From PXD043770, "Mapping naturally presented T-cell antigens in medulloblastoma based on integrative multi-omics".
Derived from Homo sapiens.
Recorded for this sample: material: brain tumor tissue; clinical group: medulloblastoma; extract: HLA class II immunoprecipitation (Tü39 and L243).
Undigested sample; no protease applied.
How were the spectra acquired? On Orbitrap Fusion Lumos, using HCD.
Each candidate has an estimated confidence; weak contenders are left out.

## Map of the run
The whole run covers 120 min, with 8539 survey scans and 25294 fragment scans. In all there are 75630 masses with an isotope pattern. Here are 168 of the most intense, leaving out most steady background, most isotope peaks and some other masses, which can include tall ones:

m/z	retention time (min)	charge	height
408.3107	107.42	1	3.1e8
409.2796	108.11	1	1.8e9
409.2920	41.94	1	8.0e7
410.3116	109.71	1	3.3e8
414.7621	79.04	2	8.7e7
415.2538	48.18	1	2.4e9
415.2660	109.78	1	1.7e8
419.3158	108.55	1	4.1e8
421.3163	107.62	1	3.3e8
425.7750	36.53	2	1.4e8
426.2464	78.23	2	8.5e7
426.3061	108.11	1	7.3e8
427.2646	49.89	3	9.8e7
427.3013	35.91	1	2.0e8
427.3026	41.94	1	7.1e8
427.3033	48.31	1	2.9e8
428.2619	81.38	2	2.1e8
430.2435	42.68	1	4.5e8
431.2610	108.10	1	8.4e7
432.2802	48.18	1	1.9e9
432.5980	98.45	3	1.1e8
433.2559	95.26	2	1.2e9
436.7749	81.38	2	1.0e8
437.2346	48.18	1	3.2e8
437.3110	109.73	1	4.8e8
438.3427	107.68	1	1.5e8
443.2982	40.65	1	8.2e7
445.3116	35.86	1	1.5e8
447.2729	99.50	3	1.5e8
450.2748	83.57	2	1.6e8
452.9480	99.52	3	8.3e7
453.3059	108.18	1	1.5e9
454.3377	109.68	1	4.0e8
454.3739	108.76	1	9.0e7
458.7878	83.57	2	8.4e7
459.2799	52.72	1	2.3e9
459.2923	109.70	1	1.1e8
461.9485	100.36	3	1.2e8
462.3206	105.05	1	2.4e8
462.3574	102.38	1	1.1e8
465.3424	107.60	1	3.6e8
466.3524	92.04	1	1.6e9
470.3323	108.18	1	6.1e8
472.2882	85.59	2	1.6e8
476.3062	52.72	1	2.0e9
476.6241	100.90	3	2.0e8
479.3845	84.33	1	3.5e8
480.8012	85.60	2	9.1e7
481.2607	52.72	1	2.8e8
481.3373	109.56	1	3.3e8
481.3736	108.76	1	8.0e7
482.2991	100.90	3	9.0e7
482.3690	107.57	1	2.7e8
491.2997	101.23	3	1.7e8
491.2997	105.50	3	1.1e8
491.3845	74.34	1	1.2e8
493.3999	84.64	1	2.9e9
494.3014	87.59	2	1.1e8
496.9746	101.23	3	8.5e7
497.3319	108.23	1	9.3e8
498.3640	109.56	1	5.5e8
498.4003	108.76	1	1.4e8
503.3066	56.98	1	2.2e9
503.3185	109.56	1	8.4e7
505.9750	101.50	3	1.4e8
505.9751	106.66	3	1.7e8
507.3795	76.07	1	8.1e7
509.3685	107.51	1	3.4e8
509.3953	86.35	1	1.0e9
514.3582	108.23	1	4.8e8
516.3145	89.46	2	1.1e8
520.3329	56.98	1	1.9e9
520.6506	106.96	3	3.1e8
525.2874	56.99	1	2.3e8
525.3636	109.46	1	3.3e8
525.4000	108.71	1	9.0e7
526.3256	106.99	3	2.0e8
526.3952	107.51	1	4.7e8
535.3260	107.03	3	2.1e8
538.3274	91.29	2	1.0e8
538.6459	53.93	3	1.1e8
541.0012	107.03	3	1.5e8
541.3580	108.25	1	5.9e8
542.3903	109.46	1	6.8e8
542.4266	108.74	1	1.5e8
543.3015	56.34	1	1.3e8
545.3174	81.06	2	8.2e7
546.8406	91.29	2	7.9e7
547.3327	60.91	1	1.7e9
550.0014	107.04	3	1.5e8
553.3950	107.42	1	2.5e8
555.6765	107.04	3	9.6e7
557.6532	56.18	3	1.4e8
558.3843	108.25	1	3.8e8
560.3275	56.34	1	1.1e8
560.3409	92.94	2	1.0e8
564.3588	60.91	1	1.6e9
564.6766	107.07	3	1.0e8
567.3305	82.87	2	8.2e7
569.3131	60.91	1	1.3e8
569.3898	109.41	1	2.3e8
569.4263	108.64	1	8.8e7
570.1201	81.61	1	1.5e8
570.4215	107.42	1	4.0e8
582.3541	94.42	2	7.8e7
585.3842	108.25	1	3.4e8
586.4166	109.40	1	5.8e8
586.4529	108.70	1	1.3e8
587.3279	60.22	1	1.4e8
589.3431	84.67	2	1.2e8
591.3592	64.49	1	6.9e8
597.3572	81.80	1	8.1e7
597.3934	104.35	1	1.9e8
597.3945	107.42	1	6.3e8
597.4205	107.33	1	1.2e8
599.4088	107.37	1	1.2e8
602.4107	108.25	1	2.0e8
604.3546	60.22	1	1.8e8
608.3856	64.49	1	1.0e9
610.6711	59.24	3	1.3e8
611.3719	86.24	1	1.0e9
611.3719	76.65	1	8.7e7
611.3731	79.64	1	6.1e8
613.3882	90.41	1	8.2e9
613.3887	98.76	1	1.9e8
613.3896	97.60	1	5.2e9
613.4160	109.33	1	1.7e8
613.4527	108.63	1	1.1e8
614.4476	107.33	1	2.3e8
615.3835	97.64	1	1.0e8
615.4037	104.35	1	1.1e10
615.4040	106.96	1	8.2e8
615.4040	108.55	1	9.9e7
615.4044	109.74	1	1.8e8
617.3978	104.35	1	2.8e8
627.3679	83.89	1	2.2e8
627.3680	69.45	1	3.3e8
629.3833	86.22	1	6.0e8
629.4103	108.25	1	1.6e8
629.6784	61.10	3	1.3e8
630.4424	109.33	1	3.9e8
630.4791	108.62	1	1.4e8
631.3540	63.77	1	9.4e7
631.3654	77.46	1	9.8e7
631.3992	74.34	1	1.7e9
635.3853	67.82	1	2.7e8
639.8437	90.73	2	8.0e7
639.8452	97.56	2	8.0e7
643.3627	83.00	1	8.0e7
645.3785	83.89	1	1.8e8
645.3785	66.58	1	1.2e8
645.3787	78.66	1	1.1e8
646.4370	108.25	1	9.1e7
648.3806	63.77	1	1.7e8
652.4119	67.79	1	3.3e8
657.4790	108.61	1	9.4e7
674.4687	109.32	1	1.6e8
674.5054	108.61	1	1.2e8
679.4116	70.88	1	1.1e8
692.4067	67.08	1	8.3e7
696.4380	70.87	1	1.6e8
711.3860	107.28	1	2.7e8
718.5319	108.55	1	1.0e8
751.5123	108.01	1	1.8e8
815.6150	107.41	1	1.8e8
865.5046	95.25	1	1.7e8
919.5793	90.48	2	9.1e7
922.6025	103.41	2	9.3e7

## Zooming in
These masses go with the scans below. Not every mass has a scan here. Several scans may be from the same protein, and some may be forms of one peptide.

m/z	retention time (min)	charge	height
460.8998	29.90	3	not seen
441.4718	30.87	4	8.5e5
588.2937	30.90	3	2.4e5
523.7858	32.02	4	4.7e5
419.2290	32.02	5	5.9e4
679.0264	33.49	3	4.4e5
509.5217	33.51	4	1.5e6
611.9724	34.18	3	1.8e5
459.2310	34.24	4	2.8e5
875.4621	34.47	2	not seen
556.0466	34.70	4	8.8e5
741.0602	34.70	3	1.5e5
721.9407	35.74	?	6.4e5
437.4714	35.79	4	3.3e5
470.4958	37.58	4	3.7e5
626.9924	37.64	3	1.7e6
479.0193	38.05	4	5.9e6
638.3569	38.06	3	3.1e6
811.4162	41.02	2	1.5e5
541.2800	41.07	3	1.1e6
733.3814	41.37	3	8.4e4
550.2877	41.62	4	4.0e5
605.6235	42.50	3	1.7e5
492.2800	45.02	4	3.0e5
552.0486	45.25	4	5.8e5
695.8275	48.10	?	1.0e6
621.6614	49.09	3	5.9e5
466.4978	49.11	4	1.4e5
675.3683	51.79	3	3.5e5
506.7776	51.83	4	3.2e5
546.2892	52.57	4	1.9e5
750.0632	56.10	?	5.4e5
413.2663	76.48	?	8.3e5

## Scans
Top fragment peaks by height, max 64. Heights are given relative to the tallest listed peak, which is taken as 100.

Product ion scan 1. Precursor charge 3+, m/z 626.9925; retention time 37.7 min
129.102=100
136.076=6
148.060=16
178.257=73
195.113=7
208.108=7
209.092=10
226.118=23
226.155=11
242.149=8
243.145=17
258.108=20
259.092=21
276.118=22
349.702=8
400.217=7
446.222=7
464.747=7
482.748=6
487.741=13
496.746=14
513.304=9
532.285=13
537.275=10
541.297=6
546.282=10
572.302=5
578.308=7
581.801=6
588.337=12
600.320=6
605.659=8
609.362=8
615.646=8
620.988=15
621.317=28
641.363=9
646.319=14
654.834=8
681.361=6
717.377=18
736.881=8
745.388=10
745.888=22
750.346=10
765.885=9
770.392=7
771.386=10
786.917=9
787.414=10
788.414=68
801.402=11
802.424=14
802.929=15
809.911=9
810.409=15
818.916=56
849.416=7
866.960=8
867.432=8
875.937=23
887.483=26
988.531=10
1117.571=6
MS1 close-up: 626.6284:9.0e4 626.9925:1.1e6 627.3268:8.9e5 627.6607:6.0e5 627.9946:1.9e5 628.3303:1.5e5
Annotated peaks: 148.060: y1, 276.118: y2, 588.337: y5, 717.377: y6, 788.414: y7, 887.483: y8, 988.531: y9, 1117.571: y10, 770.392: y13(2+), 818.916: y14(2+), 875.937: y15(2+), 243.145: b2, 446.222: b7(2+), 496.746: b8(2+), 546.282: b9(2+), 581.801: b10(2+), 646.319: b11(2+), 745.888: b13(2+), 802.424: b14(2+), 258.108: y2-18, 259.092: y2-17, 771.386: y7-17, 786.917: y14-64(2+), 809.911: y14-18(2+), 810.409: y14-17(2+), 867.432: y15-17(2+), 226.118: b2-17, 487.741: b8-18(2+), 537.275: b9-18(2+), 736.881: b13-18(2+), 605.659: precursor-64(3+), 620.988: precursor-18(3+), 621.317: precursor-17(3+), 226.155: int(PK), 242.149: int(LQ), 400.217: int(AEKA), 750.346: int(PKFM(+15.99)ET), 787.414: y14-64(2+) isotope, 802.929: b14(2+) isotope
Suggested sequence: KNPKFM(+15.99)ETVAEKALQE
How sure: confident
Could also be: -
From: Clusterin (CLU, P10909)

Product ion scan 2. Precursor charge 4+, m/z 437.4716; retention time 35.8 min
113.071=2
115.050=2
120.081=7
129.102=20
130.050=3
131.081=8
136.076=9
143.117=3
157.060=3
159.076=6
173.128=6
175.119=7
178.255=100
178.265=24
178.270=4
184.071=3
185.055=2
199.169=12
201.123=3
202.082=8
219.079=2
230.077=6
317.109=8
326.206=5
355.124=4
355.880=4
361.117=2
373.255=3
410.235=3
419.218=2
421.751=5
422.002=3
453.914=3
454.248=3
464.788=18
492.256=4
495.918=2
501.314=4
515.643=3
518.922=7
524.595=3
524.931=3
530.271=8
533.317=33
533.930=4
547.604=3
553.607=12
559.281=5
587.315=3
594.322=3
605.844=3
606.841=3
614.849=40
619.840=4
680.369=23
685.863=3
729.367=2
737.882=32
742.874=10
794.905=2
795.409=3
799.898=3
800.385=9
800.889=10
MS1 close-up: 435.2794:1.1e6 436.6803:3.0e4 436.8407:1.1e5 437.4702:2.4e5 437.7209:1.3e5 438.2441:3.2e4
Annotated peaks: 175.119: y1, 373.255: y3, 501.314: y4, 464.788: y8(2+), 533.317: y9(2+), 355.880: y9(3+), 614.849: y10(2+), 410.235: y10(3+), 680.369: y11(2+), 453.914: y11(3+), 737.882: y12(2+), 492.256: y12(3+), 794.905: y13(2+), 530.271: y13(3+), 559.281: y14(3+), 159.076: b2, 605.844: y10-18(2+), 729.367: y12-17(2+), 131.081: a2, 184.071: int(SN-18), 202.082: int(SN), 230.077: int(ND), 317.109: int(SND), 361.117: int(NDM), 136.076: imm(Y), 454.248: y11(3+) isotope, 795.409: y13(2+) isotope
Suggested sequence: ASNDMYHSRALQVVR
How sure: confident
Could also be: -
From: Cystatin-C (CST3, P01034)

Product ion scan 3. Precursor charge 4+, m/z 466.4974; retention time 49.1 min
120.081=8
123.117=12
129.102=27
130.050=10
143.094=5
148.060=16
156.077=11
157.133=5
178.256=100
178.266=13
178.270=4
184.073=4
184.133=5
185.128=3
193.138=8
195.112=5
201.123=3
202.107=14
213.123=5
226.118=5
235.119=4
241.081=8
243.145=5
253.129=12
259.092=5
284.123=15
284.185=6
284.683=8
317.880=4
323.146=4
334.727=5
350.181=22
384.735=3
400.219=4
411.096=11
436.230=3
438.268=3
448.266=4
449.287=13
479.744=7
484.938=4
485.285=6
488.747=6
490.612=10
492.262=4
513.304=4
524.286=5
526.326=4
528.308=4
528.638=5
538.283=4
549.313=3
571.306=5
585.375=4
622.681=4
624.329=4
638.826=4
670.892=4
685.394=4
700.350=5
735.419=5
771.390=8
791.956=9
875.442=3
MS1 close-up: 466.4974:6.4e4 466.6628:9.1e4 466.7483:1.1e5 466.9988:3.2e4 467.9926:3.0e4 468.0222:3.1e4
Compared with scan 1, the neutral mass is about 16.00 Da lighter. Recurring here: that scan's b2 and y1. Moved by the same mass, divided by the ion's charge: that scan's b8(2+) to 488.747, b9(2+) to 538.283.
Annotated peaks: 148.060: y1, 243.145: b2, 875.442: b7, 488.747: b8(2+), 538.283: b9(2+), 492.262: b13(3+), 130.050: y1-18, 259.092: y2-17, 571.306: y5-17, 700.350: y6-17, 771.390: y7-17, 226.118: b2-17, 479.744: b8-18(2+), 400.219: int(AEKA), 120.081: imm(F)
Suggested sequence: KNPKFMETVAEKALQE
How sure: probable
Could also be: -
From: Clusterin (CLU, P10909)

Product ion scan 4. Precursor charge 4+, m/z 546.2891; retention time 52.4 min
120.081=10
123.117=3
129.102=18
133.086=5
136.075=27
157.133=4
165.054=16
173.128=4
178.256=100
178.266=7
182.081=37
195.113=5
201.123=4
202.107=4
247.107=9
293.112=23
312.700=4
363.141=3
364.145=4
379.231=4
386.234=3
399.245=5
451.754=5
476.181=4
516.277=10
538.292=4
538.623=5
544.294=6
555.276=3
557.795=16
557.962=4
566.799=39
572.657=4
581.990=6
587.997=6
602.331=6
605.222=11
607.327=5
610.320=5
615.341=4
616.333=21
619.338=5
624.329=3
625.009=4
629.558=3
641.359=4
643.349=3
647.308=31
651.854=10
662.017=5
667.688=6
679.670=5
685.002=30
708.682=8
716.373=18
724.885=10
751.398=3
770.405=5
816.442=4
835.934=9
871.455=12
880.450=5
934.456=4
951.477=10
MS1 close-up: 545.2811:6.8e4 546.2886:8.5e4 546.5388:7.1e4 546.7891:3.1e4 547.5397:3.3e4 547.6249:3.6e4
Annotated peaks: 182.081: y1, 751.398: y6, 951.477: y8, 399.245: b3, 312.700: b5(2+), 386.234: b6(2+), 451.754: b7(2+), 516.277: b8(2+), 566.799: b9(2+), 616.333: b10(2+), 651.854: b11(2+), 716.373: b12(2+), 544.294: b14(3+), 581.990: b15(3+), 667.688: b17(3+), 293.112: y2-18, 934.456: y8-17, 557.795: b9-18(2+), 607.327: b10-18(2+), 173.128: int(TV-28), 201.123: int(TV), 120.081: imm(F), 136.075: imm(Y)
Suggested sequence: RKNPKFMETVAEKALQEY
How sure: confident
Could also be: -
From: Clusterin (CLU, P10909)

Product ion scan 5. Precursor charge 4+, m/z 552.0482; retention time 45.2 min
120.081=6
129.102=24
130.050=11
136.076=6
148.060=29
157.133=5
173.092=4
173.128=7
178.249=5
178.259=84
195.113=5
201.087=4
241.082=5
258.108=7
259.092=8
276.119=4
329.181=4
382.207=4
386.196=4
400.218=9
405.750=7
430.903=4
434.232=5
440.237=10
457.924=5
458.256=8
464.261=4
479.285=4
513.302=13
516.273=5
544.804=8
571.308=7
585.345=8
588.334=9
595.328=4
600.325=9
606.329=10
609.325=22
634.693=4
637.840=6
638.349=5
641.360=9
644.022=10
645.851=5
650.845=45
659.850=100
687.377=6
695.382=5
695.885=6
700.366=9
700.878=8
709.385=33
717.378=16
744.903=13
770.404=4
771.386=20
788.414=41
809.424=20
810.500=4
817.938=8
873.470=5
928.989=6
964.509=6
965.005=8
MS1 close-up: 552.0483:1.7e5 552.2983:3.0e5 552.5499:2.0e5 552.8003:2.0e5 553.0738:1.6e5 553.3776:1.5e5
Compared with scan 3, the neutral mass is about 342.20 Da heavier. Shared peaks include scan 3's y1. Moved by the same mass, divided by the ion's charge: scan 3's b2 to 585.345 (b5 here), b8(2+) to 659.850 (b11(2+) here), b9(2+) to 709.385 (b12(2+) here), b13(3+) to 606.329 (b16(3+) here).
Annotated peaks: 148.060: y1, 276.119: y2, 588.334: y5, 717.378: y6, 788.414: y7, 585.345: b5, 810.500: b7, 405.750: b7(2+), 479.285: b8(2+), 544.804: b9(2+), 609.325: b10(2+), 659.850: b11(2+), 440.237: b11(3+), 709.385: b12(2+), 744.903: b13(2+), 809.424: b14(2+), 873.470: b15(2+), 606.329: b16(3+), 644.022: b17(3+), 130.050: y1-18, 258.108: y2-18, 259.092: y2-17, 571.308: y5-17, 770.404: y7-18, 771.386: y7-17, 386.196: y7-17(2+), 600.325: b10-18(2+), 650.845: b11-18(2+), 173.092: int(AE-28), 201.087: int(AE), 329.181: int(AEK), 400.218: int(AEKA), 120.081: imm(F)
Suggested sequence: VSRKNPKFMETVAEKALQE
How sure: confident
Could also be: -
From: Clusterin (CLU, P10909)

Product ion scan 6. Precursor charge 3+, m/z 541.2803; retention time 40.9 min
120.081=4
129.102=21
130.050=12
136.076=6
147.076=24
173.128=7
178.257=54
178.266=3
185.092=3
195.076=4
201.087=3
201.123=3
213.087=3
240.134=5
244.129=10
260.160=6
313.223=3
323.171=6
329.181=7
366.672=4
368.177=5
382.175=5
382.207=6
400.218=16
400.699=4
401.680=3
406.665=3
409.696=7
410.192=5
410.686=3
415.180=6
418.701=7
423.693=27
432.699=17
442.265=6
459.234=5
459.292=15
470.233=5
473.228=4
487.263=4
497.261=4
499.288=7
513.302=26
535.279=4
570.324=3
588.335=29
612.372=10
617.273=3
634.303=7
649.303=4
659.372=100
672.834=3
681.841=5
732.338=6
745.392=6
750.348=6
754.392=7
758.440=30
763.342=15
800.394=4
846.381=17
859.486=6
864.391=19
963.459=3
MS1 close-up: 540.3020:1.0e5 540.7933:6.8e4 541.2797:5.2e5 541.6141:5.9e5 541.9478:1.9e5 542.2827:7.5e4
Annotated peaks: 147.076: y1, 260.160: y2, 459.292: y4, 588.335: y5, 659.372: y6, 758.440: y7, 859.486: y8, 754.392: y13(2+), 487.263: b4, 634.303: b5, 763.342: b6, 382.175: b6(2+), 864.391: b7, 432.699: b7(2+), 963.459: b8, 681.841: b12(2+), 130.050: y1-17, 442.265: y4-17, 570.324: y5-18, 745.392: y13-18(2+), 195.076: b2-17, 323.171: b3-17, 617.273: b5-17, 800.394: b7-64, 846.381: b7-18, 423.693: b7-18(2+), 473.228: b8-18(2+), 672.834: b12-18(2+), 535.279: precursor-18(3+), 173.128: int(TV-28), 201.087: int(AE), 201.123: int(TV), 313.223: int(KAL), 329.181: int(AEK), 400.218: int(AEKA), 649.303: int(PKFM(+15.99)E), 750.348: int(PKFM(+15.99)ET), 120.081: imm(F)
Suggested sequence: NPKFM(+15.99)ETVAEKALQ
How sure: confident
Could also be: -
From: Clusterin (CLU, P10909)

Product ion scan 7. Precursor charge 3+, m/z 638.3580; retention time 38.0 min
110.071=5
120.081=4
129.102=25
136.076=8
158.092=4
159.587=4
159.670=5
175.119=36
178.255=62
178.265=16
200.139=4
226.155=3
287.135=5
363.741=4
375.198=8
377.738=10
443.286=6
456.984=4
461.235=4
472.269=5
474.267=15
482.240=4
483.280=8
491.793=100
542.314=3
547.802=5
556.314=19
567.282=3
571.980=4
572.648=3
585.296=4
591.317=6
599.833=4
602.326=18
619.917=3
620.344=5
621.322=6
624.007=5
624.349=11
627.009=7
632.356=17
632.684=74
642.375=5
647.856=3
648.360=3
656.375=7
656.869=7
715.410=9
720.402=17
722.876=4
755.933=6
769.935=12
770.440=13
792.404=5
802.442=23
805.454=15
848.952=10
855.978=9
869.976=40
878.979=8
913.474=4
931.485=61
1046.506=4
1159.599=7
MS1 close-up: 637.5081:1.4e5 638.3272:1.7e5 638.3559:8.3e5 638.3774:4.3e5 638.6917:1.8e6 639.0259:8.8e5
Annotated peaks: 175.119: y1, 375.198: y3, 474.267: y4, 602.326: y5, 715.410: y6, 802.442: y7, 931.485: y8, 1046.506: y9, 1159.599: y10, 722.876: y12(2+), 571.980: y14(3+), 200.139: b2, 377.738: b6(2+), 491.793: b8(2+), 556.314: b9(2+), 599.833: b10(2+), 656.375: b11(2+), 720.402: b12(2+), 769.935: b13(2+), 805.454: b14(2+), 869.976: b15(2+), 158.092: y1-17, 287.135: y2-17, 585.296: y5-17, 913.474: y8-18, 792.404: y13-17(2+), 848.952: y14-17(2+), 483.280: b8-17(2+), 547.802: b9-17(2+), 591.317: b10-17(2+), 647.856: b11-17(2+), 632.356: precursor-18(3+), 632.684: precursor-17(3+), 648.360: b11-17(2+) isotope, 770.440: b13(2+) isotope
Suggested sequence: AKLRRELDESLQVAER
How sure: confident
Could also be: -
From: Clusterin (CLU, P10909)

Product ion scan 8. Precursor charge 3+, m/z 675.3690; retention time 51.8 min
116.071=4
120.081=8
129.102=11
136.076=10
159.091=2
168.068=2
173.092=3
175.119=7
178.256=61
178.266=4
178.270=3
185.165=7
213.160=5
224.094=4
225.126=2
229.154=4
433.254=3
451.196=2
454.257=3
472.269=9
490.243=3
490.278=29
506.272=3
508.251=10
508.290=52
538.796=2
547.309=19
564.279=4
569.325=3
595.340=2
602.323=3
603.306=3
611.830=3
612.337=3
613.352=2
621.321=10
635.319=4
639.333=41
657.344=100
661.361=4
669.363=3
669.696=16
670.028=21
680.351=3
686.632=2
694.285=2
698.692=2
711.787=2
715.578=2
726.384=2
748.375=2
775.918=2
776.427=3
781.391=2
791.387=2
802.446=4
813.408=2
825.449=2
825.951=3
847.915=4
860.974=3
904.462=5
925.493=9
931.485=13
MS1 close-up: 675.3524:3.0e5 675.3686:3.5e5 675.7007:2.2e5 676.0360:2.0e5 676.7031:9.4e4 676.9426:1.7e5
Relative to scan 7, the neutral mass is about 111.03 Da heavier. The peaks in common include scan 7's y1, y5, y7 and y8. Moved by the same mass, divided by the ion's charge: scan 7's b6(2+) to 433.254 (b7(2+) here), b8(2+) to 547.309 (b9(2+) here), b9(2+) to 611.830 (b10(2+) here), b12(2+) to 775.918 (b13(2+) here), b13(2+) to 825.449 (b14(2+) here).
Annotated peaks: 175.119: y1, 602.323: y5, 802.446: y7, 931.485: y8, 433.254: b7(2+), 547.309: b9(2+), 611.830: b10(2+), 775.918: b13(2+), 825.449: b14(2+), 860.974: b15(2+), 925.493: b16(2+), 538.796: b9-17(2+), 669.363: precursor-18(3+), 669.696: precursor-17(3+), 612.337: b10(2+) isotope, 670.028: precursor-17(3+) isotope, 776.427: b13(2+) isotope, 825.951: b14(2+) isotope
Suggested sequence: (-17.03)-QAKLRRELDESLQVAER
How sure: confident
Could also be: -
From: Clusterin (CLU, P10909)

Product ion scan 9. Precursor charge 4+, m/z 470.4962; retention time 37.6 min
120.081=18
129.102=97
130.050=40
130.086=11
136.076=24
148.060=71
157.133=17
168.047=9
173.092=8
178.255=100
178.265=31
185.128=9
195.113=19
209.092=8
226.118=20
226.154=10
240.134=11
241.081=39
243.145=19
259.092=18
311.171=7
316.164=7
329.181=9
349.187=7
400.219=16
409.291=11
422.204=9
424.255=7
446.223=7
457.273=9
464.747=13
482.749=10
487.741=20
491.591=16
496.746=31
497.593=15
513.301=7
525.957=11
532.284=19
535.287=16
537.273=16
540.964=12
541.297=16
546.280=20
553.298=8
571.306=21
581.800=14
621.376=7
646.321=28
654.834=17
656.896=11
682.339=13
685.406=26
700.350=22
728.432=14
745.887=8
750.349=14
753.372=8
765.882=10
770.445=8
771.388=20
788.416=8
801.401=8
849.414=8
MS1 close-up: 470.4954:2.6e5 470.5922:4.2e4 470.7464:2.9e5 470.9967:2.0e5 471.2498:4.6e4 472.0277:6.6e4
Same neutral mass as scan 1, at another charge and at about the same time. Recurring here: scan 1's b7(2+), b8(2+), b9(2+), b10(2+), b11(2+), b13(2+), y1 and y7.
Annotated peaks: 148.060: y1, 788.416: y7, 243.145: b2, 446.223: b7(2+), 496.746: b8(2+), 546.280: b9(2+), 581.800: b10(2+), 646.321: b11(2+), 745.887: b13(2+), 497.593: b13(3+), 535.287: b14(3+), 130.050: y1-18, 259.092: y2-17, 571.306: y5-17, 700.350: y6-17, 771.388: y7-17, 226.118: b2-17, 487.741: b8-18(2+), 537.273: b9-18(2+), 311.171: int(AEK-18), 329.181: int(AEK), 400.219: int(AEKA), 750.349: int(PKFM(+15.99)ET), 120.081: imm(F)
Suggested sequence: KNPKFM(+15.99)ETVAEKALQE
How sure: confident
Could also be: -
From: Clusterin (CLU, P10909)

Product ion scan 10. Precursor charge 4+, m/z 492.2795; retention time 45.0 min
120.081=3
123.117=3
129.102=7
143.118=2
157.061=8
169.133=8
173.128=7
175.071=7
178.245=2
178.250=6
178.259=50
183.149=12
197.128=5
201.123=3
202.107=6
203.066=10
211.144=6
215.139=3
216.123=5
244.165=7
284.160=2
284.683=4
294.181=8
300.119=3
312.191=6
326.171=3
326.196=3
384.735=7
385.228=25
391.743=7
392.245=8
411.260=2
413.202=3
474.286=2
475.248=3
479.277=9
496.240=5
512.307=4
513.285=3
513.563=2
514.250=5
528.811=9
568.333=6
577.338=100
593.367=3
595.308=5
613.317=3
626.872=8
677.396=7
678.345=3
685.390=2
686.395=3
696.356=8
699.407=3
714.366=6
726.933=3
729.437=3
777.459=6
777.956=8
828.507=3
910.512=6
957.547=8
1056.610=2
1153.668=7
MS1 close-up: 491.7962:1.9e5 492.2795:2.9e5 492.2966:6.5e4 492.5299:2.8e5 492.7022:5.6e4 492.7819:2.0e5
Annotated peaks: 244.165: y2, 729.437: y6, 828.507: y7, 957.547: y8, 479.277: y8(2+), 1056.610: y9, 528.811: y9(2+), 1153.668: y10, 577.338: y10(2+), 385.228: y10(3+), 626.872: y11(2+), 677.396: y12(2+), 726.933: y13(2+), 777.459: y14(2+), 203.066: b2, 300.119: b3, 413.202: b4, 514.250: b5, 613.317: b6, 714.366: b7, 129.102: y1-18, 568.333: y10-18(2+), 496.240: b5-18, 595.308: b6-18, 696.356: b7-18, 175.071: a2, 169.133: int(VP-28), 173.128: int(TV-28), 183.149: int(PI-28), 197.128: int(VP), 201.123: int(TV), 211.144: int(PI), 215.139: int(IT), 294.181: int(PIT-18), 312.191: int(PIT), 326.171: int(DPI), 411.260: int(PITV), 512.307: int(PITVT), 777.956: y14(2+) isotope
Suggested sequence: SDPITVTVPVEVSRKNPK
How sure: confident
Could also be: -
From: Clusterin (CLU, P10909)

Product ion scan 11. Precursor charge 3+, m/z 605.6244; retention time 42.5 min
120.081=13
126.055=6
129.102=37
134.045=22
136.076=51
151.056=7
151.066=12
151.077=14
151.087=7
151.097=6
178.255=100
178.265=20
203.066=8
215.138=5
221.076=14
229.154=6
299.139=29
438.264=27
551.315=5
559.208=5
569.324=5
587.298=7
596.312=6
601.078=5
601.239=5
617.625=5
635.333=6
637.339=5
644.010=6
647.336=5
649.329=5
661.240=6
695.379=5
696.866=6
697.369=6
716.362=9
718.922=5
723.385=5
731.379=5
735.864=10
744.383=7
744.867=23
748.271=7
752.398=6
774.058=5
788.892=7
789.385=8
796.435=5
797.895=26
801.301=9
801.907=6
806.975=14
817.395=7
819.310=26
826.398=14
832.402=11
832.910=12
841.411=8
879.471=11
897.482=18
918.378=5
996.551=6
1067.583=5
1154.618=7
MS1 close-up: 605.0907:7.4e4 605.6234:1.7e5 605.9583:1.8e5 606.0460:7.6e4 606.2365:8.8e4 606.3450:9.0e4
Annotated peaks: 134.045: y1, 221.076: y2, 661.240: y6, 748.271: y7, 819.310: y8, 918.378: y9, 744.867: y14(2+), 826.398: y15(2+), 596.312: b4, 695.379: b5, 796.435: b6, 897.482: b7, 996.551: b8, 1067.583: b9, 1154.618: b10, 696.866: b12(2+), 797.895: b14(2+), 841.411: b15(2+), 203.066: y2-18, 801.301: y8-18, 735.864: y14-18(2+), 817.395: y15-18(2+), 879.471: b7-18, 637.339: b11-18(2+), 731.379: b13-18(2+), 788.892: b14-18(2+), 789.385: b14-17(2+), 832.402: b15-18(2+), 299.139: a2, 136.076: imm(Y), 697.369: b12(2+) isotope, 832.910: b15-18(2+) isotope
Suggested sequence: YYLRVTTVASHTSDSD
How sure: confident
Could also be: -
From: Clusterin (CLU, P10909)

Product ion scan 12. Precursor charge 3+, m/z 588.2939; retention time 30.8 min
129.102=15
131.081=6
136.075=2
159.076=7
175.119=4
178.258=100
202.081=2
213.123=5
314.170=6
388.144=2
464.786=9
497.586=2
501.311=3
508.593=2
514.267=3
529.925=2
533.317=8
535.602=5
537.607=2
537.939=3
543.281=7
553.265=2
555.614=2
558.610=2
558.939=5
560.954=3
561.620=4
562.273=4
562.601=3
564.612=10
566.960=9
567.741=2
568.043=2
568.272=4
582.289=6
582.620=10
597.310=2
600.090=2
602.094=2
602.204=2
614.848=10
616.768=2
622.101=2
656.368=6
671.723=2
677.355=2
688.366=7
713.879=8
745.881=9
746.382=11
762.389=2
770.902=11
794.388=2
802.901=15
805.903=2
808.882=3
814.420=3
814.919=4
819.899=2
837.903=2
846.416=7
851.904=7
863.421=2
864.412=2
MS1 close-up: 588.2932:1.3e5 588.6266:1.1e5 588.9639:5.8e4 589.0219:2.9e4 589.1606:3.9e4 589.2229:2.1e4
Compared with scan 2, this peptide measures about 16.00 Da heavier. Recurring here: that scan's b2, y1, y4, y8(2+), y9(2+) and y10(2+). Shifted by that mass, divided by the ion's charge: that scan's y11(2+) to 688.366, y12(2+) to 745.881, y12(3+) to 497.586, y13(2+) to 802.901, y13(3+) to 535.602.
Annotated peaks: 175.119: y1, 501.311: y4, 464.786: y8(2+), 533.317: y9(2+), 614.848: y10(2+), 688.366: y11(2+), 745.881: y12(2+), 497.586: y12(3+), 802.901: y13(2+), 535.602: y13(3+), 846.416: y14(2+), 564.612: y14(3+), 159.076: b2, 388.144: b4, 656.368: y11-64(2+), 713.879: y12-64(2+), 770.902: y13-64(2+), 794.388: y13-17(2+), 814.420: y14-64(2+), 837.903: y14-17(2+), 131.081: a2, 566.960: precursor-64(3+), 582.289: precursor-18(3+), 582.620: precursor-17(3+), 136.075: imm(Y), 746.382: y12(2+) isotope, 814.919: y14-64(2+) isotope
Suggested sequence: ASNDM(+15.99)YHSRALQVVR
How sure: confident
Could also be: -
From: Cystatin-C (CST3, P01034)

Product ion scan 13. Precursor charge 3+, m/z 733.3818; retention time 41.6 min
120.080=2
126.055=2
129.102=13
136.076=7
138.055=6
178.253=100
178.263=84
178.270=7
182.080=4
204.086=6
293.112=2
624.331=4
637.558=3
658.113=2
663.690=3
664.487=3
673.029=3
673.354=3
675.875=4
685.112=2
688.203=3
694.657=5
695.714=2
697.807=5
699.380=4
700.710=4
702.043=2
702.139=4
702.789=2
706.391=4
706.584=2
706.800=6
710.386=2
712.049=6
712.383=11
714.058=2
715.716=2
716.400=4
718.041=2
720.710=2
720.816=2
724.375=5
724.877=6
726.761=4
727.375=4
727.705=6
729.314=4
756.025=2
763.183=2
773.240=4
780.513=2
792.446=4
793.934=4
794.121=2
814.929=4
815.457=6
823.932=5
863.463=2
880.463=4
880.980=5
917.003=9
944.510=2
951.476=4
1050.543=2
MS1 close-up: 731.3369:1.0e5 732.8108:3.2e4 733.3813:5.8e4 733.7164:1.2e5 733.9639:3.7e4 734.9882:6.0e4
Compared with scan 4, this peptide measures about 16.00 Da heavier. The peaks in common include that scan's y1 and y8. Shifted by that mass, divided by the ion's charge: that scan's b10(2+) to 624.331, b12(2+) to 724.375.
Annotated peaks: 182.080: y1, 951.476: y8, 1050.543: y9, 624.331: b10(2+), 724.375: b12(2+), 823.932: b14(2+), 880.463: b15(2+), 944.510: b16(2+), 293.112: y2-18, 814.929: b14-18(2+), 712.049: precursor-64(3+), 727.375: precursor-18(3+), 727.705: precursor-17(3+), 120.080: imm(F), 136.076: imm(Y), 712.383: precursor-64(3+) isotope, 724.877: b12(2+) isotope
Suggested sequence: RKNPKFM(+15.99)ETVAEKALQEY
How sure: probable
Could also be: -
From: Clusterin (CLU, P10909)

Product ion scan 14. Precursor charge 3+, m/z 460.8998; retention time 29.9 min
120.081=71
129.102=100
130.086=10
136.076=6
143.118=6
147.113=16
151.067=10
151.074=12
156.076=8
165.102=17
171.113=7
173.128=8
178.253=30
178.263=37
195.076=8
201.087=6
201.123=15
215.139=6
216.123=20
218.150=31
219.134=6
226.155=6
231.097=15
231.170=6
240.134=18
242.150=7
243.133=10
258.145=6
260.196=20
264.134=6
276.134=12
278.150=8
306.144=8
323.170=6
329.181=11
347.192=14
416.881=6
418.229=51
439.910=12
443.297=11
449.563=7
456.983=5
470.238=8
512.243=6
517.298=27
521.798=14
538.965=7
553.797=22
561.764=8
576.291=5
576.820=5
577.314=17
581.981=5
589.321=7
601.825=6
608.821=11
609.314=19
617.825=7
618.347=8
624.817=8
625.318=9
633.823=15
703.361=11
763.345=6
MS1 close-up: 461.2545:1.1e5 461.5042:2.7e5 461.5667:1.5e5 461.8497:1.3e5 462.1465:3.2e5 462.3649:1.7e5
Relative to scan 6, the neutral mass is about 241.14 Da lighter. The peaks in common include scan 6's b6. Moved by the same mass: scan 6's y4 to 218.150 (y2 here), y5 to 347.192 (y3 here), y6 to 418.229 (y4 here), y7 to 517.298 (y5 here), y8 to 618.347 (y6 here).
Annotated peaks: 218.150: y2, 347.192: y3, 418.229: y4, 517.298: y5, 618.347: y6, 633.823: y11(2+), 763.345: b6, 201.123: y2-17, 329.181: y3-18, 512.243: y9-18(2+), 576.291: y10-18(2+), 601.825: y11-64(2+), 624.817: y11-18(2+), 195.076: b2-17, 323.170: b3-17, 470.238: b4-17, 120.081: imm(F), 625.318: y11-18(2+) isotope
Suggested sequence: NPKFM(+15.99)ETVAEKA
How sure: confident
Could also be: -
From: Clusterin (CLU, P10909)

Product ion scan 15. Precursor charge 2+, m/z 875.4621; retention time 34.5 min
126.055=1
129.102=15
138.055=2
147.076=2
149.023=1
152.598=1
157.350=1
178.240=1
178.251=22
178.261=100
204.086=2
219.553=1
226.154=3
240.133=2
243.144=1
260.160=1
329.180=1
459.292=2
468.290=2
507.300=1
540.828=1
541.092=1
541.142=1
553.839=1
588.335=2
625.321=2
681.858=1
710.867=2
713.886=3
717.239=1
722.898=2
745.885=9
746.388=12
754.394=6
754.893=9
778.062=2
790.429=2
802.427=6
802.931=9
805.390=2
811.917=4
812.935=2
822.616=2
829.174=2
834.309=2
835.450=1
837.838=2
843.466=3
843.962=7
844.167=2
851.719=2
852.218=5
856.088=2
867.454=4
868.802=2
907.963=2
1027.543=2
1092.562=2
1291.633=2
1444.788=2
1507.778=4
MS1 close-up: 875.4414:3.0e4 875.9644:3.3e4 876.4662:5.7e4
Against scan 6, this peptide measures about 128.09 Da heavier. The peaks in common include that scan's y1, y2, y4, y5 and y13(2+). Moved by the same mass, divided by the ion's charge: that scan's b12(2+) to 745.885 (b13(2+) here).
Annotated peaks: 147.076: y1, 260.160: y2, 459.292: y4, 588.335: y5, 1507.778: y13, 754.394: y13(2+), 243.144: b2, 468.290: b4, 1291.633: b11, 745.885: b13(2+), 802.427: b14(2+), 843.466: precursor-64(2+), 746.388: b13(2+) isotope, 754.893: y13(2+) isotope, 802.931: b14(2+) isotope
Suggested sequence: KNPKFM(+15.99)ETVAEKALQ
How sure: probable
Could also be: -
From: Clusterin (CLU, P10909)

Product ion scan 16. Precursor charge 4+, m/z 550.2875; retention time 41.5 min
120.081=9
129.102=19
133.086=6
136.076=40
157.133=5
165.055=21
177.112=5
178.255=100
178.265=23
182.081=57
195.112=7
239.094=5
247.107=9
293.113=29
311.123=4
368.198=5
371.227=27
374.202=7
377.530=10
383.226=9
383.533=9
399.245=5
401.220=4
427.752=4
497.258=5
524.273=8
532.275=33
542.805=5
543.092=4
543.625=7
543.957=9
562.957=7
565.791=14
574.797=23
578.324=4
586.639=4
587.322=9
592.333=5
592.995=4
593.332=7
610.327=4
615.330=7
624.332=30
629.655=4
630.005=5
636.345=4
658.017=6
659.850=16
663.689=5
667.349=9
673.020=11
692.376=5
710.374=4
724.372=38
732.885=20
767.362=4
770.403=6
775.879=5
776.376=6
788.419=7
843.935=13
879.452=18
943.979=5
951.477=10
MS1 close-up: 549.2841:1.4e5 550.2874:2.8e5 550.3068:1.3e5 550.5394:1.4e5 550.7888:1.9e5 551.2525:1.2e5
Same neutral mass as scan 13, at another charge and at about the same time. Recurring here: scan 13's b10(2+), b12(2+), y1 and y8.
Annotated peaks: 182.081: y1, 311.123: y2, 951.477: y8, 399.245: b3, 524.273: b8(2+), 574.797: b9(2+), 383.533: b9(3+), 624.332: b10(2+), 659.850: b11(2+), 724.372: b12(2+), 788.419: b13(2+), 587.322: b15(3+), 630.005: b16(3+), 673.020: b17(3+), 293.113: y2-18, 565.791: b9-18(2+), 615.330: b10-18(2+), 120.081: imm(F), 136.076: imm(Y)
Suggested sequence: RKNPKFM(+15.99)ETVAEKALQEY
How sure: confident
Could also be: -
From: Clusterin (CLU, P10909)

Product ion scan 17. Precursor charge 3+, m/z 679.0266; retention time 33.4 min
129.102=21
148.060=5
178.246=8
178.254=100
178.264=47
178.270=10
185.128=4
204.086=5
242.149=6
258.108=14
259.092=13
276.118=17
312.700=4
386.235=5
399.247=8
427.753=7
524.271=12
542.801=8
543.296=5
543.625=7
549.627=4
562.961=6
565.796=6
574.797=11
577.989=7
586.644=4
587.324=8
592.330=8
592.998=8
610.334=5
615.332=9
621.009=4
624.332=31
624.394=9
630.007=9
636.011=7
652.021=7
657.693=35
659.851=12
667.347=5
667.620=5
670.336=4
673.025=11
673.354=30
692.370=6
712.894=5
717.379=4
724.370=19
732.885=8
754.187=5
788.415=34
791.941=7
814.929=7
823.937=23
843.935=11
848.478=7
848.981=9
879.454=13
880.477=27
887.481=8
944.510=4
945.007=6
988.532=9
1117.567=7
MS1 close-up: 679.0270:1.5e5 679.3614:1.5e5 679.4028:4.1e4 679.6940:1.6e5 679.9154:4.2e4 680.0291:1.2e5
Compared with scan 9, the neutral mass is about 156.10 Da heavier. The peaks in common include scan 9's y1 and y7. Shifted by that mass, divided by the ion's charge: that scan's b2 to 399.247 (b3 here), b7(2+) to 524.271 (b8(2+) here), b8(2+) to 574.797 (b9(2+) here), b9(2+) to 624.332 (b10(2+) here), b10(2+) to 659.851 (b11(2+) here).
Annotated peaks: 148.060: y1, 276.118: y2, 717.379: y6, 788.415: y7, 887.481: y8, 988.532: y9, 1117.567: y10, 399.247: b3, 624.394: b5, 312.700: b5(2+), 386.235: b6(2+), 524.271: b8(2+), 574.797: b9(2+), 624.332: b10(2+), 659.851: b11(2+), 724.370: b12(2+), 823.937: b14(2+), 880.477: b15(2+), 944.510: b16(2+), 258.108: y2-18, 259.092: y2-17, 565.796: b9-18(2+), 615.332: b10-18(2+), 814.929: b14-18(2+), 657.693: precursor-64(3+), 673.025: precursor-18(3+), 673.354: precursor-17(3+), 185.128: int(AL), 242.149: int(LQ), 945.007: b16(2+) isotope
Suggested sequence: RKNPKFM(+15.99)ETVAEKALQE
How sure: confident
Could also be: -
From: Clusterin (CLU, P10909)

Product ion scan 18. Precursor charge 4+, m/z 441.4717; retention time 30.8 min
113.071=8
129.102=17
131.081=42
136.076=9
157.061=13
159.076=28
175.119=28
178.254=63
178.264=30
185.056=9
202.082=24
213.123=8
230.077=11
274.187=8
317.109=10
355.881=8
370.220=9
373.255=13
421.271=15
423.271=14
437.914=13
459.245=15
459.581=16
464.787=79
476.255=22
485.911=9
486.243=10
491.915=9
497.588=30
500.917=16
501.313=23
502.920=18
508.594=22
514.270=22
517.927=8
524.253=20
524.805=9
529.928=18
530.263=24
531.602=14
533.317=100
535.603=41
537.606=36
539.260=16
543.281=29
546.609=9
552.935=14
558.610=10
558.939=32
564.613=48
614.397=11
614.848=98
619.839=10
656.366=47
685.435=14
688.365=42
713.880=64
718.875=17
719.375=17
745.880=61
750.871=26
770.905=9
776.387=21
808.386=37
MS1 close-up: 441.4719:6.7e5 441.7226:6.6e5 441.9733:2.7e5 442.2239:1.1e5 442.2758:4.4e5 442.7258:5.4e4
The same neutral mass as scan 12, at another charge and at about the same time. Shared peaks include scan 12's y8(2+), y9(2+), y10(2+), y11(2+), y12(2+), y12(3+), y13(3+) and y14(3+).
Annotated peaks: 175.119: y1, 274.187: y2, 373.255: y3, 501.313: y4, 614.397: y5, 685.435: y6, 421.271: y7(2+), 464.787: y8(2+), 533.317: y9(2+), 355.881: y9(3+), 614.848: y10(2+), 688.365: y11(2+), 459.245: y11(3+), 745.880: y12(2+), 497.588: y12(3+), 535.603: y13(3+), 564.613: y14(3+), 159.076: b2, 524.805: y9-17(2+), 656.366: y11-64(2+), 713.880: y12-64(2+), 131.081: a2, 202.082: int(SN), 230.077: int(ND), 317.109: int(SND), 136.076: imm(Y), 459.581: y11(3+) isotope
Suggested sequence: ASNDM(+15.99)YHSRALQVVR
How sure: confident
Could also be: -
From: Cystatin-C (CST3, P01034)

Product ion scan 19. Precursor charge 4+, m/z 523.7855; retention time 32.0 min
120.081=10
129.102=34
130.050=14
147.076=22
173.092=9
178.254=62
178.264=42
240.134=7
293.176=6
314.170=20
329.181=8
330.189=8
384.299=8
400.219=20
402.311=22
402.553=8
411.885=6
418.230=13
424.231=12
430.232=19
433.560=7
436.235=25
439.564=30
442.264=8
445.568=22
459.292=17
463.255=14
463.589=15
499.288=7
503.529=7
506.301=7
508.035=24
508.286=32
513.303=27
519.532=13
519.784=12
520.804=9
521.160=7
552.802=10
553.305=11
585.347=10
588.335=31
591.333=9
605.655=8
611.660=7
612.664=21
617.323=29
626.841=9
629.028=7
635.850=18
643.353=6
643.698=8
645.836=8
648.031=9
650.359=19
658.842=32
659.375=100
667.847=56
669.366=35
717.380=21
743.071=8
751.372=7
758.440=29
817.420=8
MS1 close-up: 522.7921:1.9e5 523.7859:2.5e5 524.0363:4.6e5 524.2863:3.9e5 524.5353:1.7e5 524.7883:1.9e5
Compared with scan 15, this peptide measures about 342.20 Da heavier. Recurring here: that scan's y1, y4 and y5. Moved by the same mass: that scan's b2 to 585.347 (b5 here).
Annotated peaks: 147.076: y1, 459.292: y4, 588.335: y5, 659.375: y6, 330.189: y6(2+), 758.440: y7, 585.347: b5, 293.176: b5(2+), 552.802: b9(2+), 617.323: b10(2+), 411.885: b10(3+), 667.847: b11(2+), 445.568: b11(3+), 717.380: b12(2+), 817.420: b14(2+), 611.660: b16(3+), 130.050: y1-17, 314.170: y3-17, 442.264: y4-17, 658.842: b11-18(2+), 519.532: precursor-17(4+), 329.181: int(AEK), 400.219: int(AEKA), 120.081: imm(F), 519.784: precursor-17(4+) isotope, 553.305: b9(2+) isotope
Suggested sequence: VSRKNPKFM(+15.99)ETVAEKALQ
How sure: confident
Could also be: -
From: Clusterin (CLU, P10909)

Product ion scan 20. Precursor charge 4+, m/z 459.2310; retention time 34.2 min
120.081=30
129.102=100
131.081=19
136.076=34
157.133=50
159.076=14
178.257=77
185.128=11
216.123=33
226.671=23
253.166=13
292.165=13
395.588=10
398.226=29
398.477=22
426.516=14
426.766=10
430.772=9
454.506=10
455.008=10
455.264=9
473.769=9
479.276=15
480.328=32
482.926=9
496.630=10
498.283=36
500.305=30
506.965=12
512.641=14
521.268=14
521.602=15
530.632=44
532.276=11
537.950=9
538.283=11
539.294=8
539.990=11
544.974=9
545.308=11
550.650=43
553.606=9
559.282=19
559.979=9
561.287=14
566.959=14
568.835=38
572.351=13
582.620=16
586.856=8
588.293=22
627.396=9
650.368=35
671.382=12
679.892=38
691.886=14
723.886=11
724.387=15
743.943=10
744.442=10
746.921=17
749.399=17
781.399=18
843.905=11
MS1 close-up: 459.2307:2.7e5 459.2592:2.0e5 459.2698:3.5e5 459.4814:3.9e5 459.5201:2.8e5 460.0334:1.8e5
Compared with scan 12, this peptide measures about 71.04 Da heavier. The peaks in common include scan 12's b2. Shifted by that mass, divided by the ion's charge: scan 12's y4 to 572.351 (y5 here), y8(2+) to 500.305 (y9(2+) here), y9(2+) to 568.835 (y10(2+) here), y10(2+) to 650.368 (y11(2+) here), y11(2+) to 723.886 (y12(2+) here).
Annotated peaks: 572.351: y5, 500.305: y9(2+), 568.835: y10(2+), 650.368: y11(2+), 723.886: y12(2+), 482.926: y12(3+), 781.399: y13(2+), 521.268: y13(3+), 559.282: y14(3+), 588.293: y15(3+), 159.076: b2, 691.886: y12-64(2+), 749.399: y13-64(2+), 131.081: a2, 136.076: imm(Y), 521.602: y13(3+) isotope, 724.387: y12(2+) isotope
Suggested sequence: ASNDM(+15.99)YHSRALQVVRA
How sure: confident
Could also be: -
From: Cystatin-C (CST3, P01034)

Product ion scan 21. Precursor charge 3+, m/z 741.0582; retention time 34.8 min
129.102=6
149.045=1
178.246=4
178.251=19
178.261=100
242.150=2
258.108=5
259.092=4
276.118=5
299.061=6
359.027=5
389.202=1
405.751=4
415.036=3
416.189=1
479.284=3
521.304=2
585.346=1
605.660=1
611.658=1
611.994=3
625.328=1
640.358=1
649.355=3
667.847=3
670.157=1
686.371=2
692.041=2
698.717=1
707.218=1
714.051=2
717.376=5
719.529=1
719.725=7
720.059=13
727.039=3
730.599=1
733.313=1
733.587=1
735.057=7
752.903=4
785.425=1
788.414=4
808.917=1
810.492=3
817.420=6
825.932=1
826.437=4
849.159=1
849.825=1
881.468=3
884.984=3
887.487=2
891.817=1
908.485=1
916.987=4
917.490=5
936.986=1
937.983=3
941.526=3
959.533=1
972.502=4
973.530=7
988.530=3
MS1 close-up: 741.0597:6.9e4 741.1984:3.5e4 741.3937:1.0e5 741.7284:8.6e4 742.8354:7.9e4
Against scan 5, the neutral mass is about 15.99 Da heavier. Recurring here: scan 5's b5, b7, b7(2+), b8(2+), y2, y6 and y7. Shifted by that mass, divided by the ion's charge: that scan's b11(2+) to 667.847, b13(2+) to 752.903, b14(2+) to 817.420, b15(2+) to 881.468.
Annotated peaks: 276.118: y2, 389.202: y3, 717.376: y6, 788.414: y7, 887.487: y8, 988.530: y9, 585.346: b5, 810.492: b7, 405.751: b7(2+), 479.284: b8(2+), 667.847: b11(2+), 752.903: b13(2+), 817.420: b14(2+), 881.468: b15(2+), 916.987: b16(2+), 973.530: b17(2+), 258.108: y2-18, 259.092: y2-17, 719.725: precursor-64(3+), 735.057: precursor-18(3+), 720.059: precursor-64(3+) isotope, 917.490: b16(2+) isotope
Suggested sequence: VSRKNPKFM(+15.99)ETVAEKALQE
How sure: confident
Could also be: -
From: Clusterin (CLU, P10909)

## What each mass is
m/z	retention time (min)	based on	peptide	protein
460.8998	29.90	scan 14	NPKFM(+15.99)ETVAEKA	CLU
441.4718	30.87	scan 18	ASNDM(+15.99)YHSRALQVVR	CST3
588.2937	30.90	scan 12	ASNDM(+15.99)YHSRALQVVR	CST3
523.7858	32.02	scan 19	VSRKNPKFM(+15.99)ETVAEKALQ	CLU
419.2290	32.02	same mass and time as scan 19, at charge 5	VSRKNPKFM(+15.99)ETVAEKALQ	CLU
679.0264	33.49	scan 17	RKNPKFM(+15.99)ETVAEKALQE	CLU
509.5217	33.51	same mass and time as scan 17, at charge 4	RKNPKFM(+15.99)ETVAEKALQE	CLU
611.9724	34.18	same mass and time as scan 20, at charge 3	ASNDM(+15.99)YHSRALQVVRA	CST3
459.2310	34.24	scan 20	ASNDM(+15.99)YHSRALQVVRA	CST3
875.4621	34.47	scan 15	KNPKFM(+15.99)ETVAEKALQ	CLU
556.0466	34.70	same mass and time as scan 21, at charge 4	VSRKNPKFM(+15.99)ETVAEKALQE	CLU
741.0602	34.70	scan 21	VSRKNPKFM(+15.99)ETVAEKALQE	CLU
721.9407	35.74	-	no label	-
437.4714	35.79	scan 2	ASNDMYHSRALQVVR	CST3
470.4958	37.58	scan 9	KNPKFM(+15.99)ETVAEKALQE	CLU
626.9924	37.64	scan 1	KNPKFM(+15.99)ETVAEKALQE	CLU
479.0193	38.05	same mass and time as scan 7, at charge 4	AKLRRELDESLQVAER	CLU
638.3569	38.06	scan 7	AKLRRELDESLQVAER	CLU
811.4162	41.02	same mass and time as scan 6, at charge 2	NPKFM(+15.99)ETVAEKALQ	CLU
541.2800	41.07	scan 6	NPKFM(+15.99)ETVAEKALQ	CLU
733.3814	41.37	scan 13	RKNPKFM(+15.99)ETVAEKALQEY	CLU
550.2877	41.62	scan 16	RKNPKFM(+15.99)ETVAEKALQEY	CLU
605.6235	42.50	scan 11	YYLRVTTVASHTSDSD	CLU
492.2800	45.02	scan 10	SDPITVTVPVEVSRKNPK	CLU
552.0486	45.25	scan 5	VSRKNPKFMETVAEKALQE	CLU
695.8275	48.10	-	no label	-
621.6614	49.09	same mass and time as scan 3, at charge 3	KNPKFMETVAEKALQE	CLU
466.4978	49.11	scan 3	KNPKFMETVAEKALQE	CLU
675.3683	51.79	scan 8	(-17.03)-QAKLRRELDESLQVAER	CLU
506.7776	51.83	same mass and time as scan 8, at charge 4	(-17.03)-QAKLRRELDESLQVAER	CLU
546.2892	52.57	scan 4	RKNPKFMETVAEKALQEY	CLU
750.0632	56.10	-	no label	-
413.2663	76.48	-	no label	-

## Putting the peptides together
- Scans 1, 3, 4, 5, 6, 7, 8, 9, 10, 11, 13, 14, 15, 16, 17, 19 and 21: 12 peptides of Clusterin (CLU, P10909). These scans cover residues 320-336, 382-397 and 412-442 of its 449 residues.
- Scans 2, 12, 18 and 20: 2 peptides of Cystatin-C (CST3, P01034). These scans cover residues 63-78 of its 146 residues.